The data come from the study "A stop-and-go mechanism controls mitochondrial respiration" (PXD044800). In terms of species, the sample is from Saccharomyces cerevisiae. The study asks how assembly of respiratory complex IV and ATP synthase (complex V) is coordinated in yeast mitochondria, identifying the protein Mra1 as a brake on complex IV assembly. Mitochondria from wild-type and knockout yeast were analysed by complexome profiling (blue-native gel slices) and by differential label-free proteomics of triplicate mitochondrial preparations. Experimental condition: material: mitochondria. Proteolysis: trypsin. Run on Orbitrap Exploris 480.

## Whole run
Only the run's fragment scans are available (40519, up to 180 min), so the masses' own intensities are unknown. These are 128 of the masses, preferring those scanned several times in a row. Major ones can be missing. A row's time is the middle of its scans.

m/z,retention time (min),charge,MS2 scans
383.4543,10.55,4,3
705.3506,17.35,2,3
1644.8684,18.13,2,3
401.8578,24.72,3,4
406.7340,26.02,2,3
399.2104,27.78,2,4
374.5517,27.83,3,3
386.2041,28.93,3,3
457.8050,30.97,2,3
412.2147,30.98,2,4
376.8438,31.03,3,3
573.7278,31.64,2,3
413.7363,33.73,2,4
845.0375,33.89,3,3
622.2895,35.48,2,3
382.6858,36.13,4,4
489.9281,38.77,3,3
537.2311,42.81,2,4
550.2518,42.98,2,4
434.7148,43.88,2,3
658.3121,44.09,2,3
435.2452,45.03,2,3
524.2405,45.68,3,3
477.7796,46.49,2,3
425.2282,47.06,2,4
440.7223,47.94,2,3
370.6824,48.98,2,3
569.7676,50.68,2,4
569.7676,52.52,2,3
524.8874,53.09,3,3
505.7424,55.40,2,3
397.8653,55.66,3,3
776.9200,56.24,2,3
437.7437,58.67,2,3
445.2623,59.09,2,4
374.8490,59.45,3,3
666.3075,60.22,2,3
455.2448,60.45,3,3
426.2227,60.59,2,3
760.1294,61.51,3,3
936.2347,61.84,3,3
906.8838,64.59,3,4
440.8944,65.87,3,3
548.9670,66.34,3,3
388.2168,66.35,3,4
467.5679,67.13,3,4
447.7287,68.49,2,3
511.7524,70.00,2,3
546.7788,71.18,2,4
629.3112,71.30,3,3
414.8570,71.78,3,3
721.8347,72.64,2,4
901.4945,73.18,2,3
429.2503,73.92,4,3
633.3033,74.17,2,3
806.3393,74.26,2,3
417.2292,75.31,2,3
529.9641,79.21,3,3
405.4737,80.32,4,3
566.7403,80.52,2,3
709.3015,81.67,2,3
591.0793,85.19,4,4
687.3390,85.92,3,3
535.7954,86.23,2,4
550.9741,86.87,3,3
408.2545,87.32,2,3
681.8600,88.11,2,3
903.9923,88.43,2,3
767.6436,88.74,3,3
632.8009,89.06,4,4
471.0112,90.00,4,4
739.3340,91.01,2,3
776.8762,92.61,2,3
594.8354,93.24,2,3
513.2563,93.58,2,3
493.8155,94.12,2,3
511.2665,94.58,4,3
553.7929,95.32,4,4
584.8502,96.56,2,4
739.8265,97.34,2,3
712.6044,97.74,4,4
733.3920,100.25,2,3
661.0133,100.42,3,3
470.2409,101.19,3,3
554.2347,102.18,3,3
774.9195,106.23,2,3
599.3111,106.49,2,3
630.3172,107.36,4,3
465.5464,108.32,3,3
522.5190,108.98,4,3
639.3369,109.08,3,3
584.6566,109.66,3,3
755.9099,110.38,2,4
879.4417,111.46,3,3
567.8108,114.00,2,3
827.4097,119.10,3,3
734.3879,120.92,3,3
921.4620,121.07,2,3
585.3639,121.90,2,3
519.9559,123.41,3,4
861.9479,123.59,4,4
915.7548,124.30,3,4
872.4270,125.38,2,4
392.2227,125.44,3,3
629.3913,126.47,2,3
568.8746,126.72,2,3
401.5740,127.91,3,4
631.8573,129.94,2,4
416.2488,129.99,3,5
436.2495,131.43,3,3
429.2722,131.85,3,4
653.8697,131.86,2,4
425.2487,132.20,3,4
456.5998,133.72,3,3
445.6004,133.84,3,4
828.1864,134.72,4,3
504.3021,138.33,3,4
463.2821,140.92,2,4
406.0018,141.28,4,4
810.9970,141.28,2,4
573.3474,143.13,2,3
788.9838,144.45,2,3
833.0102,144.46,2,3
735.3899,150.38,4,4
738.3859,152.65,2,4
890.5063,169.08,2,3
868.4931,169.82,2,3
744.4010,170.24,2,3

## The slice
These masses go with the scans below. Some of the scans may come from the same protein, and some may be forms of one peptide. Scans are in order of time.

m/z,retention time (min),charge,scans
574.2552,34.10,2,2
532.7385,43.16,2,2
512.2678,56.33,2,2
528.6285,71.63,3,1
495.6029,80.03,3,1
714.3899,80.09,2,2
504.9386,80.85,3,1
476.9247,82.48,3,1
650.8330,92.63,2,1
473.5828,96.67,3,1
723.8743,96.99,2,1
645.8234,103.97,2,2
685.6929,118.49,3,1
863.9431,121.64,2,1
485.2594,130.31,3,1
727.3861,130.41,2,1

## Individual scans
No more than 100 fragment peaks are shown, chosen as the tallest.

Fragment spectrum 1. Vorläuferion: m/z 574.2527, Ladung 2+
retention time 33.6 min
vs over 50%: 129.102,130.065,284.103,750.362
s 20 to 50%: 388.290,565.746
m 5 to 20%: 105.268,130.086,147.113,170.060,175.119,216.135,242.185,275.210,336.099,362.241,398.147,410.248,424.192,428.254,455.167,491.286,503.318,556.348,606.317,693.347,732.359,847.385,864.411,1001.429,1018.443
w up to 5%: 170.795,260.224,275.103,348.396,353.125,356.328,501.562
Best match: WN(-17.03)NGSDESKK
Conf.: 50%
Close rivals: WNN(-17.03)GSDESKK (20%); anything else (30%)
Too few site-determining ions to place the modification firmly.
Source protein: ATP synthase subunit alpha, mitochondrial (ATP1, P07251), if the peptide is right
Interpreted peaks, assuming the first: 147.113 y1 +K; 275.210 y2 +K; 362.241 y3 +S; 491.286 y4 +E; 606.317 y5 +D; 693.347 y6 +S; 750.362 y7 +G; 864.411 y8 +N; 284.103 b2 +WN(-17.03); 398.147 b3 +N; 455.167 b4 +G; 129.102 y1-18; 130.086 y1-17; 732.359 y7-18; 847.385 y8-17; 424.192 y8-17(2+); 565.746 precursor-17(2+); 216.135 internal-SK

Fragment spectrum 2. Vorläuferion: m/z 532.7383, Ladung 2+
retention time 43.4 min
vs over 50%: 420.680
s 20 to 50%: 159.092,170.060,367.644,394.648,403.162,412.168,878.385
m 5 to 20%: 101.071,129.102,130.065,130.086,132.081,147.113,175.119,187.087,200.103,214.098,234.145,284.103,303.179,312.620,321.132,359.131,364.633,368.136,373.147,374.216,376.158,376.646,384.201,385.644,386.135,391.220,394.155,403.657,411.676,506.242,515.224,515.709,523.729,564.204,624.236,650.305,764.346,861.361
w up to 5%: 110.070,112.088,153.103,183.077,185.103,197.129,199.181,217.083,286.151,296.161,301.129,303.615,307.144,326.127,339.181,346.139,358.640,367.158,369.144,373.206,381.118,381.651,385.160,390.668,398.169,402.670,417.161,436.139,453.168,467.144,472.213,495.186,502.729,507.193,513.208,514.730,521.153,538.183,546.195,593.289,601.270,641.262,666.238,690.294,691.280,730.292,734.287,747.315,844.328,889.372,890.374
Best match: no confident match

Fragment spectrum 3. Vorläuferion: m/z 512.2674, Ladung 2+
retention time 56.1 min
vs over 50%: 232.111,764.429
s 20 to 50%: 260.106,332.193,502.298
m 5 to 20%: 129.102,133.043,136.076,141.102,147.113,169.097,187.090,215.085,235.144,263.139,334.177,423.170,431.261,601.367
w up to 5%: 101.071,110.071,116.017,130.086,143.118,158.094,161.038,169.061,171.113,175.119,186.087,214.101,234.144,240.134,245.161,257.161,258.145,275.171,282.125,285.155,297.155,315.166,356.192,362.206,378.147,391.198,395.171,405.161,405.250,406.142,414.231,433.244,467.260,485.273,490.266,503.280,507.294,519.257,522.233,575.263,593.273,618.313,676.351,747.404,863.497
Best match: C(+57.02)VYVAVGQK
Conf.: 99%
Source protein: ATP synthase subunit alpha, mitochondrial (ATP1, P07251)
Interpreted peaks: 147.113 y1 +K; 275.171 y2 +Q; 332.193 y3 +G; 431.261 y4 +V; 502.298 y5 +A; 601.367 y6 +V; 764.429 y7 +Y; 863.497 y8 +V; 260.106 b2 +C(+57.02)V; 423.170 b3 +Y; 522.233 b4 +V; 593.273 b5 +A; 129.102 y1-18; 130.086 y1-17; 257.161 y2-18; 258.145 y2-17; 315.166 y3-17; 414.231 y4-17; 485.273 y5-17; 747.404 y7-17; 405.161 b3-18; 575.263 b5-18; 133.043 a1; 232.111 a2; 395.171 a3; 143.118 internal-VA-28; 158.094 internal-GQ-28; 171.113 internal-VA; 186.087 internal-GQ; 235.144 internal-VY-28; 263.139 internal-VY; 285.155 internal-VGQ; 334.177 internal-YVA; 356.192 internal-AVGQ; 362.206 internal-VYV; 433.244 internal-VYVA; 101.071 imm(Q); 136.076 imm(Y)

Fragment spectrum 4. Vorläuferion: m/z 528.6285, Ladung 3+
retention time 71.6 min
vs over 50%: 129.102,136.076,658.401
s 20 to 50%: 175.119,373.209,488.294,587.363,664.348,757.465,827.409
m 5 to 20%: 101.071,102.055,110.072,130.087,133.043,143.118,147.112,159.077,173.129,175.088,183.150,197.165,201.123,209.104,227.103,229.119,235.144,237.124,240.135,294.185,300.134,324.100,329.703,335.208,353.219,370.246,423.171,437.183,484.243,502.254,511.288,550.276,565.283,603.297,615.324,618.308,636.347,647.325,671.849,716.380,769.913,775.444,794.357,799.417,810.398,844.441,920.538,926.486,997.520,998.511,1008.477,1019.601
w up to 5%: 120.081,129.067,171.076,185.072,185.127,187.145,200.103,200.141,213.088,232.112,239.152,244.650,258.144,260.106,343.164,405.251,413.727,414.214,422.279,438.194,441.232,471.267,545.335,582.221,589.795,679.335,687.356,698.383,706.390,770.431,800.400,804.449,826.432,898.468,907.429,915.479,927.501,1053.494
Best match: KLYC(+57.02)VYVAVGQKR
Conf.: 99%
Source protein: ATP synthase subunit alpha, mitochondrial (ATP1, P07251)
Interpreted peaks: 175.119 y1 +R; 488.294 y4 +GQK; 244.650 y4(2+); 587.363 y5 +V; 294.185 y5(2+); 658.401 y6 +A; 329.703 y6(2+); 757.465 y7 +V; 920.538 y8 +Y; 1019.601 y9 +V; 671.849 y11(2+) +YC(+57.02); 405.251 b3 +KLY; 565.283 b4 +C(+57.02); 664.348 b5 +V; 827.409 b6 +Y; 414.214 b6(2+); 926.486 b7 +V; 997.520 b8 +A; 471.267 y4-17; 647.325 b5-17; 799.417 a6; 232.112 internal-C(+57.02)V-28; 260.106 internal-C(+57.02)V; 324.100 internal-YC(+57.02); 423.171 internal-YC(+57.02)V; 437.183 internal-LYC(+57.02); 101.071 imm(Q); 133.043 imm(C(cam)); 136.076 imm(Y)

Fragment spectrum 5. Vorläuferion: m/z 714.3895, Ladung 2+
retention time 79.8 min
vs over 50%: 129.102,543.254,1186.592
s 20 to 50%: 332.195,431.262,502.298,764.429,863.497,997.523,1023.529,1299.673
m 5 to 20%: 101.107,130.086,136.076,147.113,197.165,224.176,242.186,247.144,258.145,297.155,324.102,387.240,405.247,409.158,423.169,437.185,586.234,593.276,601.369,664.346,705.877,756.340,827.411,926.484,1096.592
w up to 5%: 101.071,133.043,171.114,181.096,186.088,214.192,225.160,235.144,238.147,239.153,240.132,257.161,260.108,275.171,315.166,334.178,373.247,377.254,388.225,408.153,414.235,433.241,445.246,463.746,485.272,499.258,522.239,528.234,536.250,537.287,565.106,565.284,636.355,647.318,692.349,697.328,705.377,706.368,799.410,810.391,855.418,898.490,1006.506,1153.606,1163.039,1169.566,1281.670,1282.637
Relative to scan 4, the neutral mass is about 156.10 Da lighter. Shared peaks include that scan's b3, b4, b5, b6, b7 and b8. Moved by the same mass: that scan's y4 to 332.195 (y3 here), y5 to 431.262 (y4 here), y6 to 502.298 (y5 here), y7 to 601.369 (y6 here), y8 to 764.429 (y7 here).
Best match: KLYC(+57.02)VYVAVGQK
Conf.: 99%
Source protein: ATP synthase subunit alpha, mitochondrial (ATP1, P07251)
Interpreted peaks: 147.113 y1 +K; 275.171 y2 +Q; 332.195 y3 +G; 431.262 y4 +V; 502.298 y5 +A; 601.369 y6 +V; 764.429 y7 +Y; 863.497 y8 +V; 1023.529 y9 +C(+57.02); 1186.592 y10 +Y; 1299.673 y11 +L; 242.186 b2 +KL; 405.247 b3 +Y; 565.284 b4 +C(+57.02); 664.346 b5 +V; 827.411 b6 +Y; 926.484 b7 +V; 463.746 b7(2+); 997.523 b8 +A; 499.258 b8(2+); 1096.592 b9 +V; 1153.606 b10 +G; 1281.670 b11 +Q; 129.102 y1-18; 130.086 y1-17; 257.161 y2-18; 258.145 y2-17; 315.166 y3-17; 414.235 y4-17; 485.272 y5-17; 1006.506 y9-17; 1169.566 y10-17; 1282.637 y11-17; 224.176 b2-18; 225.160 b2-17; 387.240 b3-18; 388.225 b3-17; 647.318 b5-17; 810.391 b6-17; 101.107 a1; 214.192 a2; 377.254 a3; 537.287 a4; 636.355 a5; 898.490 a7; 705.377 precursor-18(2+); 705.877 precursor-17(2+); 171.114 internal-VA; 186.088 internal-GQ; 260.108 internal-C(+57.02)V; 324.102 internal-YC(+57.02); 334.178 internal-YVA; 423.169 internal-YC(+57.02)V; 433.241 internal-VYVA; 437.185 internal-LYC(+57.02); 522.239 internal-C(+57.02)VYV; 536.250 internal-LYC(+57.02)V; 586.234 internal-YC(+57.02)VY; 101.071 imm(Q); 133.043 imm(C(cam)); 136.076 imm(Y)

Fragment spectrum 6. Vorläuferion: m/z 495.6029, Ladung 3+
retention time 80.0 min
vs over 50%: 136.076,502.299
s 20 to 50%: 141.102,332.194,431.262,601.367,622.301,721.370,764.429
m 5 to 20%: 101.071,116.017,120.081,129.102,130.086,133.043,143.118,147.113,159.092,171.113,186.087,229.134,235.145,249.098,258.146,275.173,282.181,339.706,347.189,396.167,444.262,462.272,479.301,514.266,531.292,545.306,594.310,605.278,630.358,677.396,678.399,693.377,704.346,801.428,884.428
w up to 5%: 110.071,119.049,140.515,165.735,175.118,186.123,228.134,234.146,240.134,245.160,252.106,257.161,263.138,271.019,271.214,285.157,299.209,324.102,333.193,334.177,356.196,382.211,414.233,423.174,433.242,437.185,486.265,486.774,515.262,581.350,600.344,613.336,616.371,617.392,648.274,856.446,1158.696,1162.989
Against scan 5, the neutral mass is about 57.02 Da heavier. Shared peaks include scan 5's y1, y2, y3, y4, y5, y6 and y7. Moved by the same mass: that scan's b2 to 299.209, b3 to 462.272, b4 to 622.301, b5 to 721.370, b6 to 884.428.
Best match: (+57.02)-KLYC(+57.02)VYVAVGQK
Conf.: 55%
Close rivals: K(+57.02)LYC(+57.02)VYVAVGQK (35%)
Too few site-determining ions to place the modification firmly.
Source protein: ATP synthase subunit alpha, mitochondrial (ATP1, P07251)
Interpreted peaks, assuming the first: 147.113 y1 +K; 275.173 y2 +Q; 332.194 y3 +G; 431.262 y4 +V; 502.299 y5 +A; 601.367 y6 +V; 764.429 y7 +Y; 186.123 b1 +(+57.02)-K; 299.209 b2 +L; 462.272 b3 +Y; 622.301 b4 +C(+57.02); 721.370 b5 +V; 884.428 b6 +Y; 129.102 y1-18; 130.086 y1-17; 257.161 y2-18; 258.146 y2-17; 414.233 y4-17; 282.181 b2-17; 141.102 b2-18(2+); 444.262 b3-18; 605.278 b4-17; 704.346 b5-17; 271.214 a2; 594.310 a4; 693.377 a5; 143.118 internal-VA-28; 171.113 internal-VA; 186.087 internal-GQ; 228.134 internal-AVG; 235.145 internal-VY-28; 263.138 internal-VY; 285.157 internal-VGQ; 324.102 internal-YC(+57.02); 334.177 internal-YVA; 356.196 internal-AVGQ; 433.242 internal-VYVA; 437.185 internal-LYC(+57.02); 101.071 imm(Q); 133.043 imm(C(cam)); 136.076 imm(Y)

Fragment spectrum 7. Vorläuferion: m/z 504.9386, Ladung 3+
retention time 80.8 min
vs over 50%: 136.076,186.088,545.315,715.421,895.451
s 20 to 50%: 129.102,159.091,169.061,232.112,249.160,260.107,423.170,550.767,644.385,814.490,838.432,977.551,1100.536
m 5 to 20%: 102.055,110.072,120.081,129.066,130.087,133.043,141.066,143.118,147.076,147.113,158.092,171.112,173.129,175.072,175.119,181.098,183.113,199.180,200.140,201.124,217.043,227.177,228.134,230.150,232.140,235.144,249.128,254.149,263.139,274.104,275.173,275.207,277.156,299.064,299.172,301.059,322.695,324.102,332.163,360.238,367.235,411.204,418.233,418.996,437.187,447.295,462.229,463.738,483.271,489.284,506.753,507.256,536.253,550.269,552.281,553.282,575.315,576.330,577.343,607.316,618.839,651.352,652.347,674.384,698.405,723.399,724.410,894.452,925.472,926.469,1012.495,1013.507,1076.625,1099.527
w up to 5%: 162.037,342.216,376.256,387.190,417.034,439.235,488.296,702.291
Best match: LYC(+57.02)VYVAVGQK(+57.02)R
Conf.: 75%
Close rivals: anything else (25%)
Source protein: ATP synthase subunit alpha, mitochondrial (ATP1, P07251), if the peptide is right
Interpreted peaks: 175.119 y1 +R; 360.238 y2 +K(+57.02); 488.296 y3 +Q; 545.315 y4 +G; 644.385 y5 +V; 322.695 y5(2+); 715.421 y6 +A; 814.490 y7 +V; 977.551 y8 +Y; 489.284 y8(2+); 1076.625 y9 +V; 618.839 y10(2+) +C(+57.02); 277.156 b2 +LY; 437.187 b3 +C(+57.02); 536.253 b4 +V; 158.092 y1-17; 698.405 y6-17; 249.160 a2; 228.134 internal-AVG; 423.170 internal-YC(+57.02)V; 133.043 imm(C(cam)); 136.076 imm(Y)

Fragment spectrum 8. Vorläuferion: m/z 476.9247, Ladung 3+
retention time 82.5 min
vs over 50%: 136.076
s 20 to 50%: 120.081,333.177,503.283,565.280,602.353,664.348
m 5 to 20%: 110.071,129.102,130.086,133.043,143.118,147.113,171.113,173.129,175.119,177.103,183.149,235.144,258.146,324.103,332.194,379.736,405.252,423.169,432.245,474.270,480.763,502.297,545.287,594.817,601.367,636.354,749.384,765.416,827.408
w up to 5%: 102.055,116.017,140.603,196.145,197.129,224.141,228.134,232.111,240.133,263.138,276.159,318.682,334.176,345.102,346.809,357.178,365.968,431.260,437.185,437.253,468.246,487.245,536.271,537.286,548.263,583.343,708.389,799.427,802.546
Relative to scan 5, this peptide measures about 0.99 Da heavier. The peaks in common include that scan's b3, b4, b5, b6 and y1. Shifted by that mass: that scan's y2 to 276.159, y3 to 333.177, y4 to 432.245, y5 to 503.283, y6 to 602.353.
Best match: KLYC(+57.02)VYVAVGQ(+0.98)K
Conf.: 99%
Source protein: ATP synthase subunit alpha, mitochondrial (ATP1, P07251)
Interpreted peaks: 147.113 y1 +K; 276.159 y2 +Q(+0.98); 333.177 y3 +G; 432.245 y4 +V; 503.283 y5 +A; 602.353 y6 +V; 765.416 y7 +Y; 405.252 b3 +KLY; 565.280 b4 +C(+57.02); 664.348 b5 +V; 827.408 b6 +Y; 129.102 y1-18; 130.086 y1-17; 258.146 y2-18; 537.286 a4; 636.354 a5; 143.118 internal-VA-28; 171.113 internal-VA; 228.134 internal-AVG; 235.144 internal-VY-28; 263.138 internal-VY; 324.103 internal-YC(+57.02); 334.176 internal-YVA; 357.178 internal-AVGQ(+0.98); 423.169 internal-YC(+57.02)V; 437.185 internal-LYC(+57.02); 133.043 imm(C(cam)); 136.076 imm(Y)

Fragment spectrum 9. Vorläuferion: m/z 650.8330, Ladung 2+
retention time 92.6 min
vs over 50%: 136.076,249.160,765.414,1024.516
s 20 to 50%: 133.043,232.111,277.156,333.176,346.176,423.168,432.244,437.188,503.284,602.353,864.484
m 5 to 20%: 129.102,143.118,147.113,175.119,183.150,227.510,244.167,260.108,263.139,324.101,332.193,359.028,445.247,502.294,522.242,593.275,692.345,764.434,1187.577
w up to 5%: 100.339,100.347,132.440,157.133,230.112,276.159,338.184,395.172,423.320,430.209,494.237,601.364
Compared with scan 8, the neutral mass is about 128.10 Da lighter. Recurring here: scan 8's y1, y2, y3, y4, y5, y6 and y7. Moved by the same mass: scan 8's b3 to 277.156 (b2 here), b4 to 437.188 (b3 here).
Best match: LYC(+57.02)VYVAVGQ(+0.98)K
Conf.: 98%
Source protein: ATP synthase subunit alpha, mitochondrial (ATP1, P07251)
Interpreted peaks: 147.113 y1 +K; 276.159 y2 +Q(+0.98); 333.176 y3 +G; 432.244 y4 +V; 503.284 y5 +A; 602.353 y6 +V; 765.414 y7 +Y; 864.484 y8 +V; 1024.516 y9 +C(+57.02); 1187.577 y10 +Y; 277.156 b2 +LY; 437.188 b3 +C(+57.02); 129.102 y1-18; 249.160 a2; 232.111 internal-C(+57.02)V-28; 260.108 internal-C(+57.02)V; 263.139 internal-VY; 324.101 internal-YC(+57.02); 423.168 internal-YC(+57.02)V; 522.242 internal-C(+57.02)VYV; 133.043 imm(C(cam)); 136.076 imm(Y)

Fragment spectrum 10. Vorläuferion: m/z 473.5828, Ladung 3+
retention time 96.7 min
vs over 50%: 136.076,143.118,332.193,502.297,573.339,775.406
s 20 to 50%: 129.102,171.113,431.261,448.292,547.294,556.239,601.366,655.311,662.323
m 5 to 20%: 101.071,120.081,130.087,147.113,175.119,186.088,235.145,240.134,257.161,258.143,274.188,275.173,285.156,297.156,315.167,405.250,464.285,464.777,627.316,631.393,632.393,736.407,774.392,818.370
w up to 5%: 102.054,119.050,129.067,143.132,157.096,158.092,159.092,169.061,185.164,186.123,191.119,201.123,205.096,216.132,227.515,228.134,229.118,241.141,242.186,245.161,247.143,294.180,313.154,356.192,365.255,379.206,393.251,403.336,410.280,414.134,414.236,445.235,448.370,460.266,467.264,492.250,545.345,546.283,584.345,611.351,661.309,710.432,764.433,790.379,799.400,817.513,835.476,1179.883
Compared with scan 5, the neutral mass is about 9.04 Da lighter. Shared peaks include scan 5's b3, y1, y2, y3, y4, y5, y6 and y7. Moved by the same mass: that scan's b4 to 556.239, b5 to 655.311, b6 to 818.370.
Best match: KLYC(+47.98)VYVAVGQK
Conf.: 90%
Source protein: ATP synthase subunit alpha, mitochondrial (ATP1, P07251)
Interpreted peaks: 147.113 y1 +K; 275.173 y2 +Q; 332.193 y3 +G; 431.261 y4 +V; 216.132 y4(2+); 502.297 y5 +A; 601.366 y6 +V; 764.433 y7 +Y; 242.186 b2 +KL; 405.250 b3 +Y; 556.239 b4 +C(+47.98); 655.311 b5 +V; 818.370 b6 +Y; 129.102 y1-18; 130.087 y1-17; 257.161 y2-18; 258.143 y2-17; 315.167 y3-17; 414.236 y4-17; 584.345 y6-17; 627.316 a5; 790.379 a6; 143.118 internal-VA-28; 157.096 internal-VG; 158.092 internal-GQ-28; 171.113 internal-VA; 186.088 internal-GQ; 228.134 internal-AVG; 285.156 internal-VGQ; 356.192 internal-AVGQ; 414.134 internal-YC(+47.98)V; 101.071 imm(Q); 136.076 imm(Y)

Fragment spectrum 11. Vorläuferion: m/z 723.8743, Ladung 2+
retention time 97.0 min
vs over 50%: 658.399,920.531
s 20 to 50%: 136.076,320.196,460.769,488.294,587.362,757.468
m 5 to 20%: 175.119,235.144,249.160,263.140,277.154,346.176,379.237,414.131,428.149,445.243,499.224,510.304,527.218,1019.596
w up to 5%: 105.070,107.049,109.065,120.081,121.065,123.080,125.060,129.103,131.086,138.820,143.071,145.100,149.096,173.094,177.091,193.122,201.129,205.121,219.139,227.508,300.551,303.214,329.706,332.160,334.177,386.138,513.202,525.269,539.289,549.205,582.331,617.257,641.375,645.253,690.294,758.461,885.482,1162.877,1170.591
Against scan 4, the neutral mass is about 137.13 Da lighter. Shared peaks include scan 4's y1, y4, y5, y6, y6(2+), y7, y8 and y9. Moved by the same mass: scan 4's b4 to 428.149 (b3 here), b5 to 527.218 (b4 here).
Best match: LYC(+47.98)VYVAVGQKR
Conf.: 90%
Source protein: ATP synthase subunit alpha, mitochondrial (ATP1, P07251)
Interpreted peaks: 175.119 y1 +R; 303.214 y2 +K; 488.294 y4 +GQ; 587.362 y5 +V; 658.399 y6 +A; 329.706 y6(2+); 757.468 y7 +V; 379.237 y7(2+); 920.531 y8 +Y; 460.769 y8(2+); 1019.596 y9 +V; 510.304 y9(2+); 1170.591 y10 +C(+47.98); 277.154 b2 +LY; 428.149 b3 +C(+47.98); 527.218 b4 +V; 641.375 y6-17; 249.160 a2; 499.224 a4; 235.144 internal-VY-28; 263.140 internal-VY; 334.177 internal-YVA; 414.131 internal-YC(+47.98)V; 513.202 internal-C(+47.98)VYV; 136.076 imm(Y)

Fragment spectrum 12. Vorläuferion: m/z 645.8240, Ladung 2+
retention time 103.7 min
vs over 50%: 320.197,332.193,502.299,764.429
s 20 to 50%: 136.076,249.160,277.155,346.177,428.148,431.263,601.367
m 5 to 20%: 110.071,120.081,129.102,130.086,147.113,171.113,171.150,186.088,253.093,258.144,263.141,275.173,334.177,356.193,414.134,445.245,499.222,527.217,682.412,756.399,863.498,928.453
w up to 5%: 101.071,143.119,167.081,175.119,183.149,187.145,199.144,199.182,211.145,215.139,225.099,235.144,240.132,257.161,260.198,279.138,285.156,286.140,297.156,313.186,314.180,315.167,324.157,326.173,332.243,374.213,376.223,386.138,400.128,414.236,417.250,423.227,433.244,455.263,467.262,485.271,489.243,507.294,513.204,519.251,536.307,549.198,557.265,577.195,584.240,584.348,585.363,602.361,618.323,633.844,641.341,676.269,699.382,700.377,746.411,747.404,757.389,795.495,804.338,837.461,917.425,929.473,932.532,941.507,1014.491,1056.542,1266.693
Compared with scan 10, the neutral mass is about 128.09 Da lighter. Recurring here: that scan's y1, y2, y3, y4, y5, y6 and y7. Shifted by that mass: that scan's b3 to 277.155 (b2 here), b4 to 428.148 (b3 here), b5 to 527.217 (b4 here).
Best match: LYC(+47.98)VYVAVGQK
Conf.: 90%
Source protein: ATP synthase subunit alpha, mitochondrial (ATP1, P07251)
Interpreted peaks: 147.113 y1 +K; 275.173 y2 +Q; 332.193 y3 +G; 431.263 y4 +V; 502.299 y5 +A; 601.367 y6 +V; 764.429 y7 +Y; 863.498 y8 +V; 1014.491 y9 +C(+47.98); 277.155 b2 +LY; 428.148 b3 +C(+47.98); 527.217 b4 +V; 129.102 y1-18; 130.086 y1-17; 257.161 y2-18; 258.144 y2-17; 314.180 y3-18; 315.167 y3-17; 414.236 y4-17; 485.271 y5-17; 747.404 y7-17; 249.160 a2; 499.222 a4; 143.119 internal-VA-28; 171.113 internal-VA; 186.088 internal-GQ; 235.144 internal-VY-28; 263.141 internal-VY; 285.156 internal-VGQ; 334.177 internal-YVA; 356.193 internal-AVGQ; 414.134 internal-YC(+47.98)V; 433.244 internal-VYVA; 513.204 internal-C(+47.98)VYV; 577.195 internal-YC(+47.98)VY; 101.071 imm(Q); 136.076 imm(Y)

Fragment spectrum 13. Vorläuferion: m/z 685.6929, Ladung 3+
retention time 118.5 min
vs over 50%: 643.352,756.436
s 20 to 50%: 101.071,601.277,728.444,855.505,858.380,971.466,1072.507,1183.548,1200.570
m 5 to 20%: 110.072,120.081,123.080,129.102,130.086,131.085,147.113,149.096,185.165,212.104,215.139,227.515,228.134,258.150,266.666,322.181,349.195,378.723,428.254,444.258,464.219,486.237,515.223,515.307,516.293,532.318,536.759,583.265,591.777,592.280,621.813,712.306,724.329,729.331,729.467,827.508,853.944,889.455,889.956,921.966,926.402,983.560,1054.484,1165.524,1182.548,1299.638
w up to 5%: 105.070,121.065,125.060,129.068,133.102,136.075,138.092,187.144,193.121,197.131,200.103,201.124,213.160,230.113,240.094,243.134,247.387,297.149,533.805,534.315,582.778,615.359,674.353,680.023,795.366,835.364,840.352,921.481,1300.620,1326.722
Best match: RSTVAQLVQTLEQHDAMK
Conf.: 99%
Source protein: ATP synthase subunit alpha, mitochondrial (ATP1, P07251)
Interpreted peaks: 147.113 y1 +K; 349.195 y3 +AM; 464.219 y4 +D; 601.277 y5 +H; 729.331 y6 +Q; 858.380 y7 +E; 971.466 y8 +L; 486.237 y8(2+); 1072.507 y9 +T; 536.759 y9(2+); 1200.570 y10 +Q; 1299.638 y11 +V; 444.258 b4; 258.150 b5(2+) +A; 643.352 b6 +Q; 322.181 b6(2+); 756.436 b7 +L; 378.723 b7(2+); 855.505 b8 +V; 428.254 b8(2+); 983.560 b9 +Q; 1326.722 b12 +TLE; 853.944 b15(2+) +QHD; 889.455 b16(2+) +A; 129.102 y1-18; 130.086 y1-17; 583.265 y5-18; 712.306 y6-17; 1054.484 y9-18; 1182.548 y10-18; 1183.548 y10-17; 591.777 y10-18(2+); 592.280 y10-17(2+); 533.805 b10-18(2+); 615.359 a6; 728.444 a7; 827.508 a8; 680.023 precursor-17(3+); 185.165 internal-LV-28; 187.144 internal-TL-28; 200.103 internal-AQ; 201.124 internal-TV; 212.104 internal-QT-18; 213.160 internal-LV; 215.139 internal-TL; 228.134 internal-VQ; 230.113 internal-QT; 243.134 internal-LE; 101.071 imm(Q); 110.072 imm(H); 889.956 b16(2+) isotope

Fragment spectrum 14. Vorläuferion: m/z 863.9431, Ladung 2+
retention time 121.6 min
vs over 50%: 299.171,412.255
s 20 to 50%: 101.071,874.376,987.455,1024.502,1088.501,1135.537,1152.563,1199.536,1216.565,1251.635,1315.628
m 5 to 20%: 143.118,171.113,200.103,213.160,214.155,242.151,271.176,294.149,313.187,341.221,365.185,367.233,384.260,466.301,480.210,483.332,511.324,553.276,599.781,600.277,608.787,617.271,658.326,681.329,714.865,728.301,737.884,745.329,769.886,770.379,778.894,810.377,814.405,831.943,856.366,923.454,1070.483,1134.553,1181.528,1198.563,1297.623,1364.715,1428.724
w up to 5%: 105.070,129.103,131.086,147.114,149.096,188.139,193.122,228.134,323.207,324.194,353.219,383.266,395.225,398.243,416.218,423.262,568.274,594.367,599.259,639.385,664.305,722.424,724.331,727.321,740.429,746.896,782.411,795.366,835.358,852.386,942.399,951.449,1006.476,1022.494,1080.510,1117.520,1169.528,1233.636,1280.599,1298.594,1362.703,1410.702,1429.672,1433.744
Best match: VAQLVQTLEQHDAM(+15.99)K
Conf.: 99%
Source protein: ATP synthase subunit alpha, mitochondrial (ATP1, P07251)
Interpreted peaks: 147.114 y1 +K; 294.149 y2 +M(+15.99); 365.185 y3 +A; 480.210 y4 +D; 617.271 y5 +H; 745.329 y6 +Q; 874.376 y7 +E; 987.455 y8 +L; 1088.501 y9 +T; 1216.565 y10 +Q; 608.787 y10(2+); 1315.628 y11 +V; 658.326 y11(2+); 1428.724 y12 +L; 714.865 y12(2+); 778.894 y13(2+) +Q; 814.405 y14(2+) +A; 171.113 b2 +VA; 299.171 b3 +Q; 412.255 b4 +L; 511.324 b5 +V; 639.385 b6 +Q; 740.429 b7 +T; 1362.703 b12; 1433.744 b13 +A; 129.103 y1-18; 553.276 y5-64; 599.259 y5-18; 681.329 y6-64; 727.321 y6-18; 728.301 y6-17; 810.377 y7-64; 856.366 y7-18; 923.454 y8-64; 1024.502 y9-64; 1070.483 y9-18; 1152.563 y10-64; 1198.563 y10-18; 1199.536 y10-17; 599.781 y10-18(2+); 600.277 y10-17(2+); 1251.635 y11-64; 1297.623 y11-18; 1298.594 y11-17; 1364.715 y12-64; 1410.702 y12-18; 746.896 y13-64(2+); 769.886 y13-18(2+); 770.379 y13-17(2+); 782.411 y14-64(2+); 395.225 b4-17; 722.424 b7-18; 143.118 a2; 271.176 a3; 384.260 a4; 483.332 a5; 831.943 precursor-64(2+); 200.103 internal-AQ; 213.160 internal-LV; 214.155 internal-QL-28; 228.134 internal-VQ; 242.151 internal-QL; 313.187 internal-AQL; 341.221 internal-QLV; 101.071 imm(Q)

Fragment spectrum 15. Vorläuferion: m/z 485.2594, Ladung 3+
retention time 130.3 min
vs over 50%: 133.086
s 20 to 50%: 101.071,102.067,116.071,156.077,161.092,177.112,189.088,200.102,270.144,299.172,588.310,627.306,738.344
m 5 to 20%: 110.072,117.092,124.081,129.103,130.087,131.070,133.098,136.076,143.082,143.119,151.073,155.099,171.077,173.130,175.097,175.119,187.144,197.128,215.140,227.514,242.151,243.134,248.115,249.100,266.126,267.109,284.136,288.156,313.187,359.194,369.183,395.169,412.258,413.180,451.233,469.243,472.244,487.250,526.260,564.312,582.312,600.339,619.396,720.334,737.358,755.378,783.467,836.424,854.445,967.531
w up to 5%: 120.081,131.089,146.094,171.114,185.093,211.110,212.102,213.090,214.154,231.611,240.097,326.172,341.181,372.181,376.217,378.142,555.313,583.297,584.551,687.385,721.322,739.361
Best match: STVAQLVQTLEQH
Conf.: 99%
Source protein: ATP synthase subunit alpha, mitochondrial (ATP1, P07251)
Interpreted peaks: 156.077 y1 +H; 284.136 y2 +Q; 413.180 y3 +E; 526.260 y4 +L; 627.306 y5 +T; 755.378 y6 +Q; 854.445 y7 +V; 967.531 y8 +L; 189.088 b2 +ST; 288.156 b3 +V; 359.194 b4 +A; 487.250 b5 +Q; 600.339 b6 +L; 266.126 y2-18; 267.109 y2-17; 395.169 y3-18; 737.358 y6-18; 738.344 y6-17; 369.183 y6-18(2+); 836.424 y7-18; 171.077 b2-18; 270.144 b3-18; 341.181 b4-18; 469.243 b5-18; 583.297 b6-17; 161.092 a2; 143.119 internal-VA-28; 171.114 internal-VA; 187.144 internal-TL-28; 197.128 internal-TL-18; 200.102 internal-AQ; 214.154 internal-QL-28; 215.140 internal-TL; 242.151 internal-QL; 243.134 internal-LE; 299.172 internal-VAQ; 313.187 internal-AQL; 412.258 internal-VAQL; 472.244 internal-QTLE; 101.071 imm(Q); 110.072 imm(H)

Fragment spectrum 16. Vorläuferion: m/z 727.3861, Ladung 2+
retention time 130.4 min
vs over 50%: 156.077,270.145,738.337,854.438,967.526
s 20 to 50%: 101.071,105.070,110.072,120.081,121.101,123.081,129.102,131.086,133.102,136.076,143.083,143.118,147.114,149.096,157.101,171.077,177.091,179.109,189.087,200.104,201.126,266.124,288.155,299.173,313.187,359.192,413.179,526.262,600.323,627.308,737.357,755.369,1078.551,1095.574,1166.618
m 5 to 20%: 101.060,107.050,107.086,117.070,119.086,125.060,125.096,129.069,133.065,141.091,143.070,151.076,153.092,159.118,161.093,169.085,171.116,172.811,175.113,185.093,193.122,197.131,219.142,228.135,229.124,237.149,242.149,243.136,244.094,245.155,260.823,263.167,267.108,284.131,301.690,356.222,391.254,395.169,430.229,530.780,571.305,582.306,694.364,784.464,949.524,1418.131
Same neutral mass as scan 15, in a different charge state and at about the same time. Recurring here: that scan's b4, y1, y3, y4, y5, y6, y7 and y8.
Best match: STVAQLVQTLEQH
Conf.: 99%
Source protein: ATP synthase subunit alpha, mitochondrial (ATP1, P07251)
Interpreted peaks: 156.077 y1 +H; 413.179 y3 +EQ; 526.262 y4 +L; 627.308 y5 +T; 755.369 y6 +Q; 854.438 y7 +V; 967.526 y8 +L; 1095.574 y9 +Q; 1166.618 y10 +A; 189.087 b2 +ST; 288.155 b3 +V; 359.192 b4 +A; 266.124 y2-18; 267.108 y2-17; 395.169 y3-18; 737.357 y6-18; 738.337 y6-17; 1078.551 y9-17; 171.077 b2-18; 270.145 b3-18; 161.093 a2; 200.104 internal-AQ; 228.135 internal-VQ; 242.149 internal-QL; 243.136 internal-LE; 299.173 internal-VAQ; 313.187 internal-AQL; 101.071 imm(Q); 110.072 imm(H)

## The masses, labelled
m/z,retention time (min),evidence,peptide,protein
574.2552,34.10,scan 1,WN(-17.03)NGSDESKK (uncertain),"ATP1, if the peptide is right"
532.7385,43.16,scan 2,unknown,-
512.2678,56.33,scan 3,C(+57.02)VYVAVGQK,ATP1
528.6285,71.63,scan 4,KLYC(+57.02)VYVAVGQKR,ATP1
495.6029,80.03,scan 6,(+57.02)-KLYC(+57.02)VYVAVGQK (site uncertain),ATP1
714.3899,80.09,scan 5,KLYC(+57.02)VYVAVGQK,ATP1
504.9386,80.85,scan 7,LYC(+57.02)VYVAVGQK(+57.02)R (uncertain),"ATP1, if the peptide is right"
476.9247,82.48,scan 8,KLYC(+57.02)VYVAVGQ(+0.98)K,ATP1
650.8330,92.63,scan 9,LYC(+57.02)VYVAVGQ(+0.98)K,ATP1
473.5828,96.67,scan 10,KLYC(+47.98)VYVAVGQK,ATP1
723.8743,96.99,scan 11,LYC(+47.98)VYVAVGQKR,ATP1
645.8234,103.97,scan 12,LYC(+47.98)VYVAVGQK,ATP1
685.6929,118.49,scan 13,RSTVAQLVQTLEQHDAMK,ATP1
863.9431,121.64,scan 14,VAQLVQTLEQHDAM(+15.99)K,ATP1
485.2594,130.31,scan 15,STVAQLVQTLEQH,ATP1
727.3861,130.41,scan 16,STVAQLVQTLEQH,ATP1

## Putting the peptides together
- Scans 3, 4, 5, 6, 8, 9, 10, 11, 12, 13, 14, 15 and 16: 8 peptides of ATP synthase subunit alpha, mitochondrial (ATP1, P07251). These scans cover residues 235-264 of its 545 residues. Scans 1 and 7 may belong here too.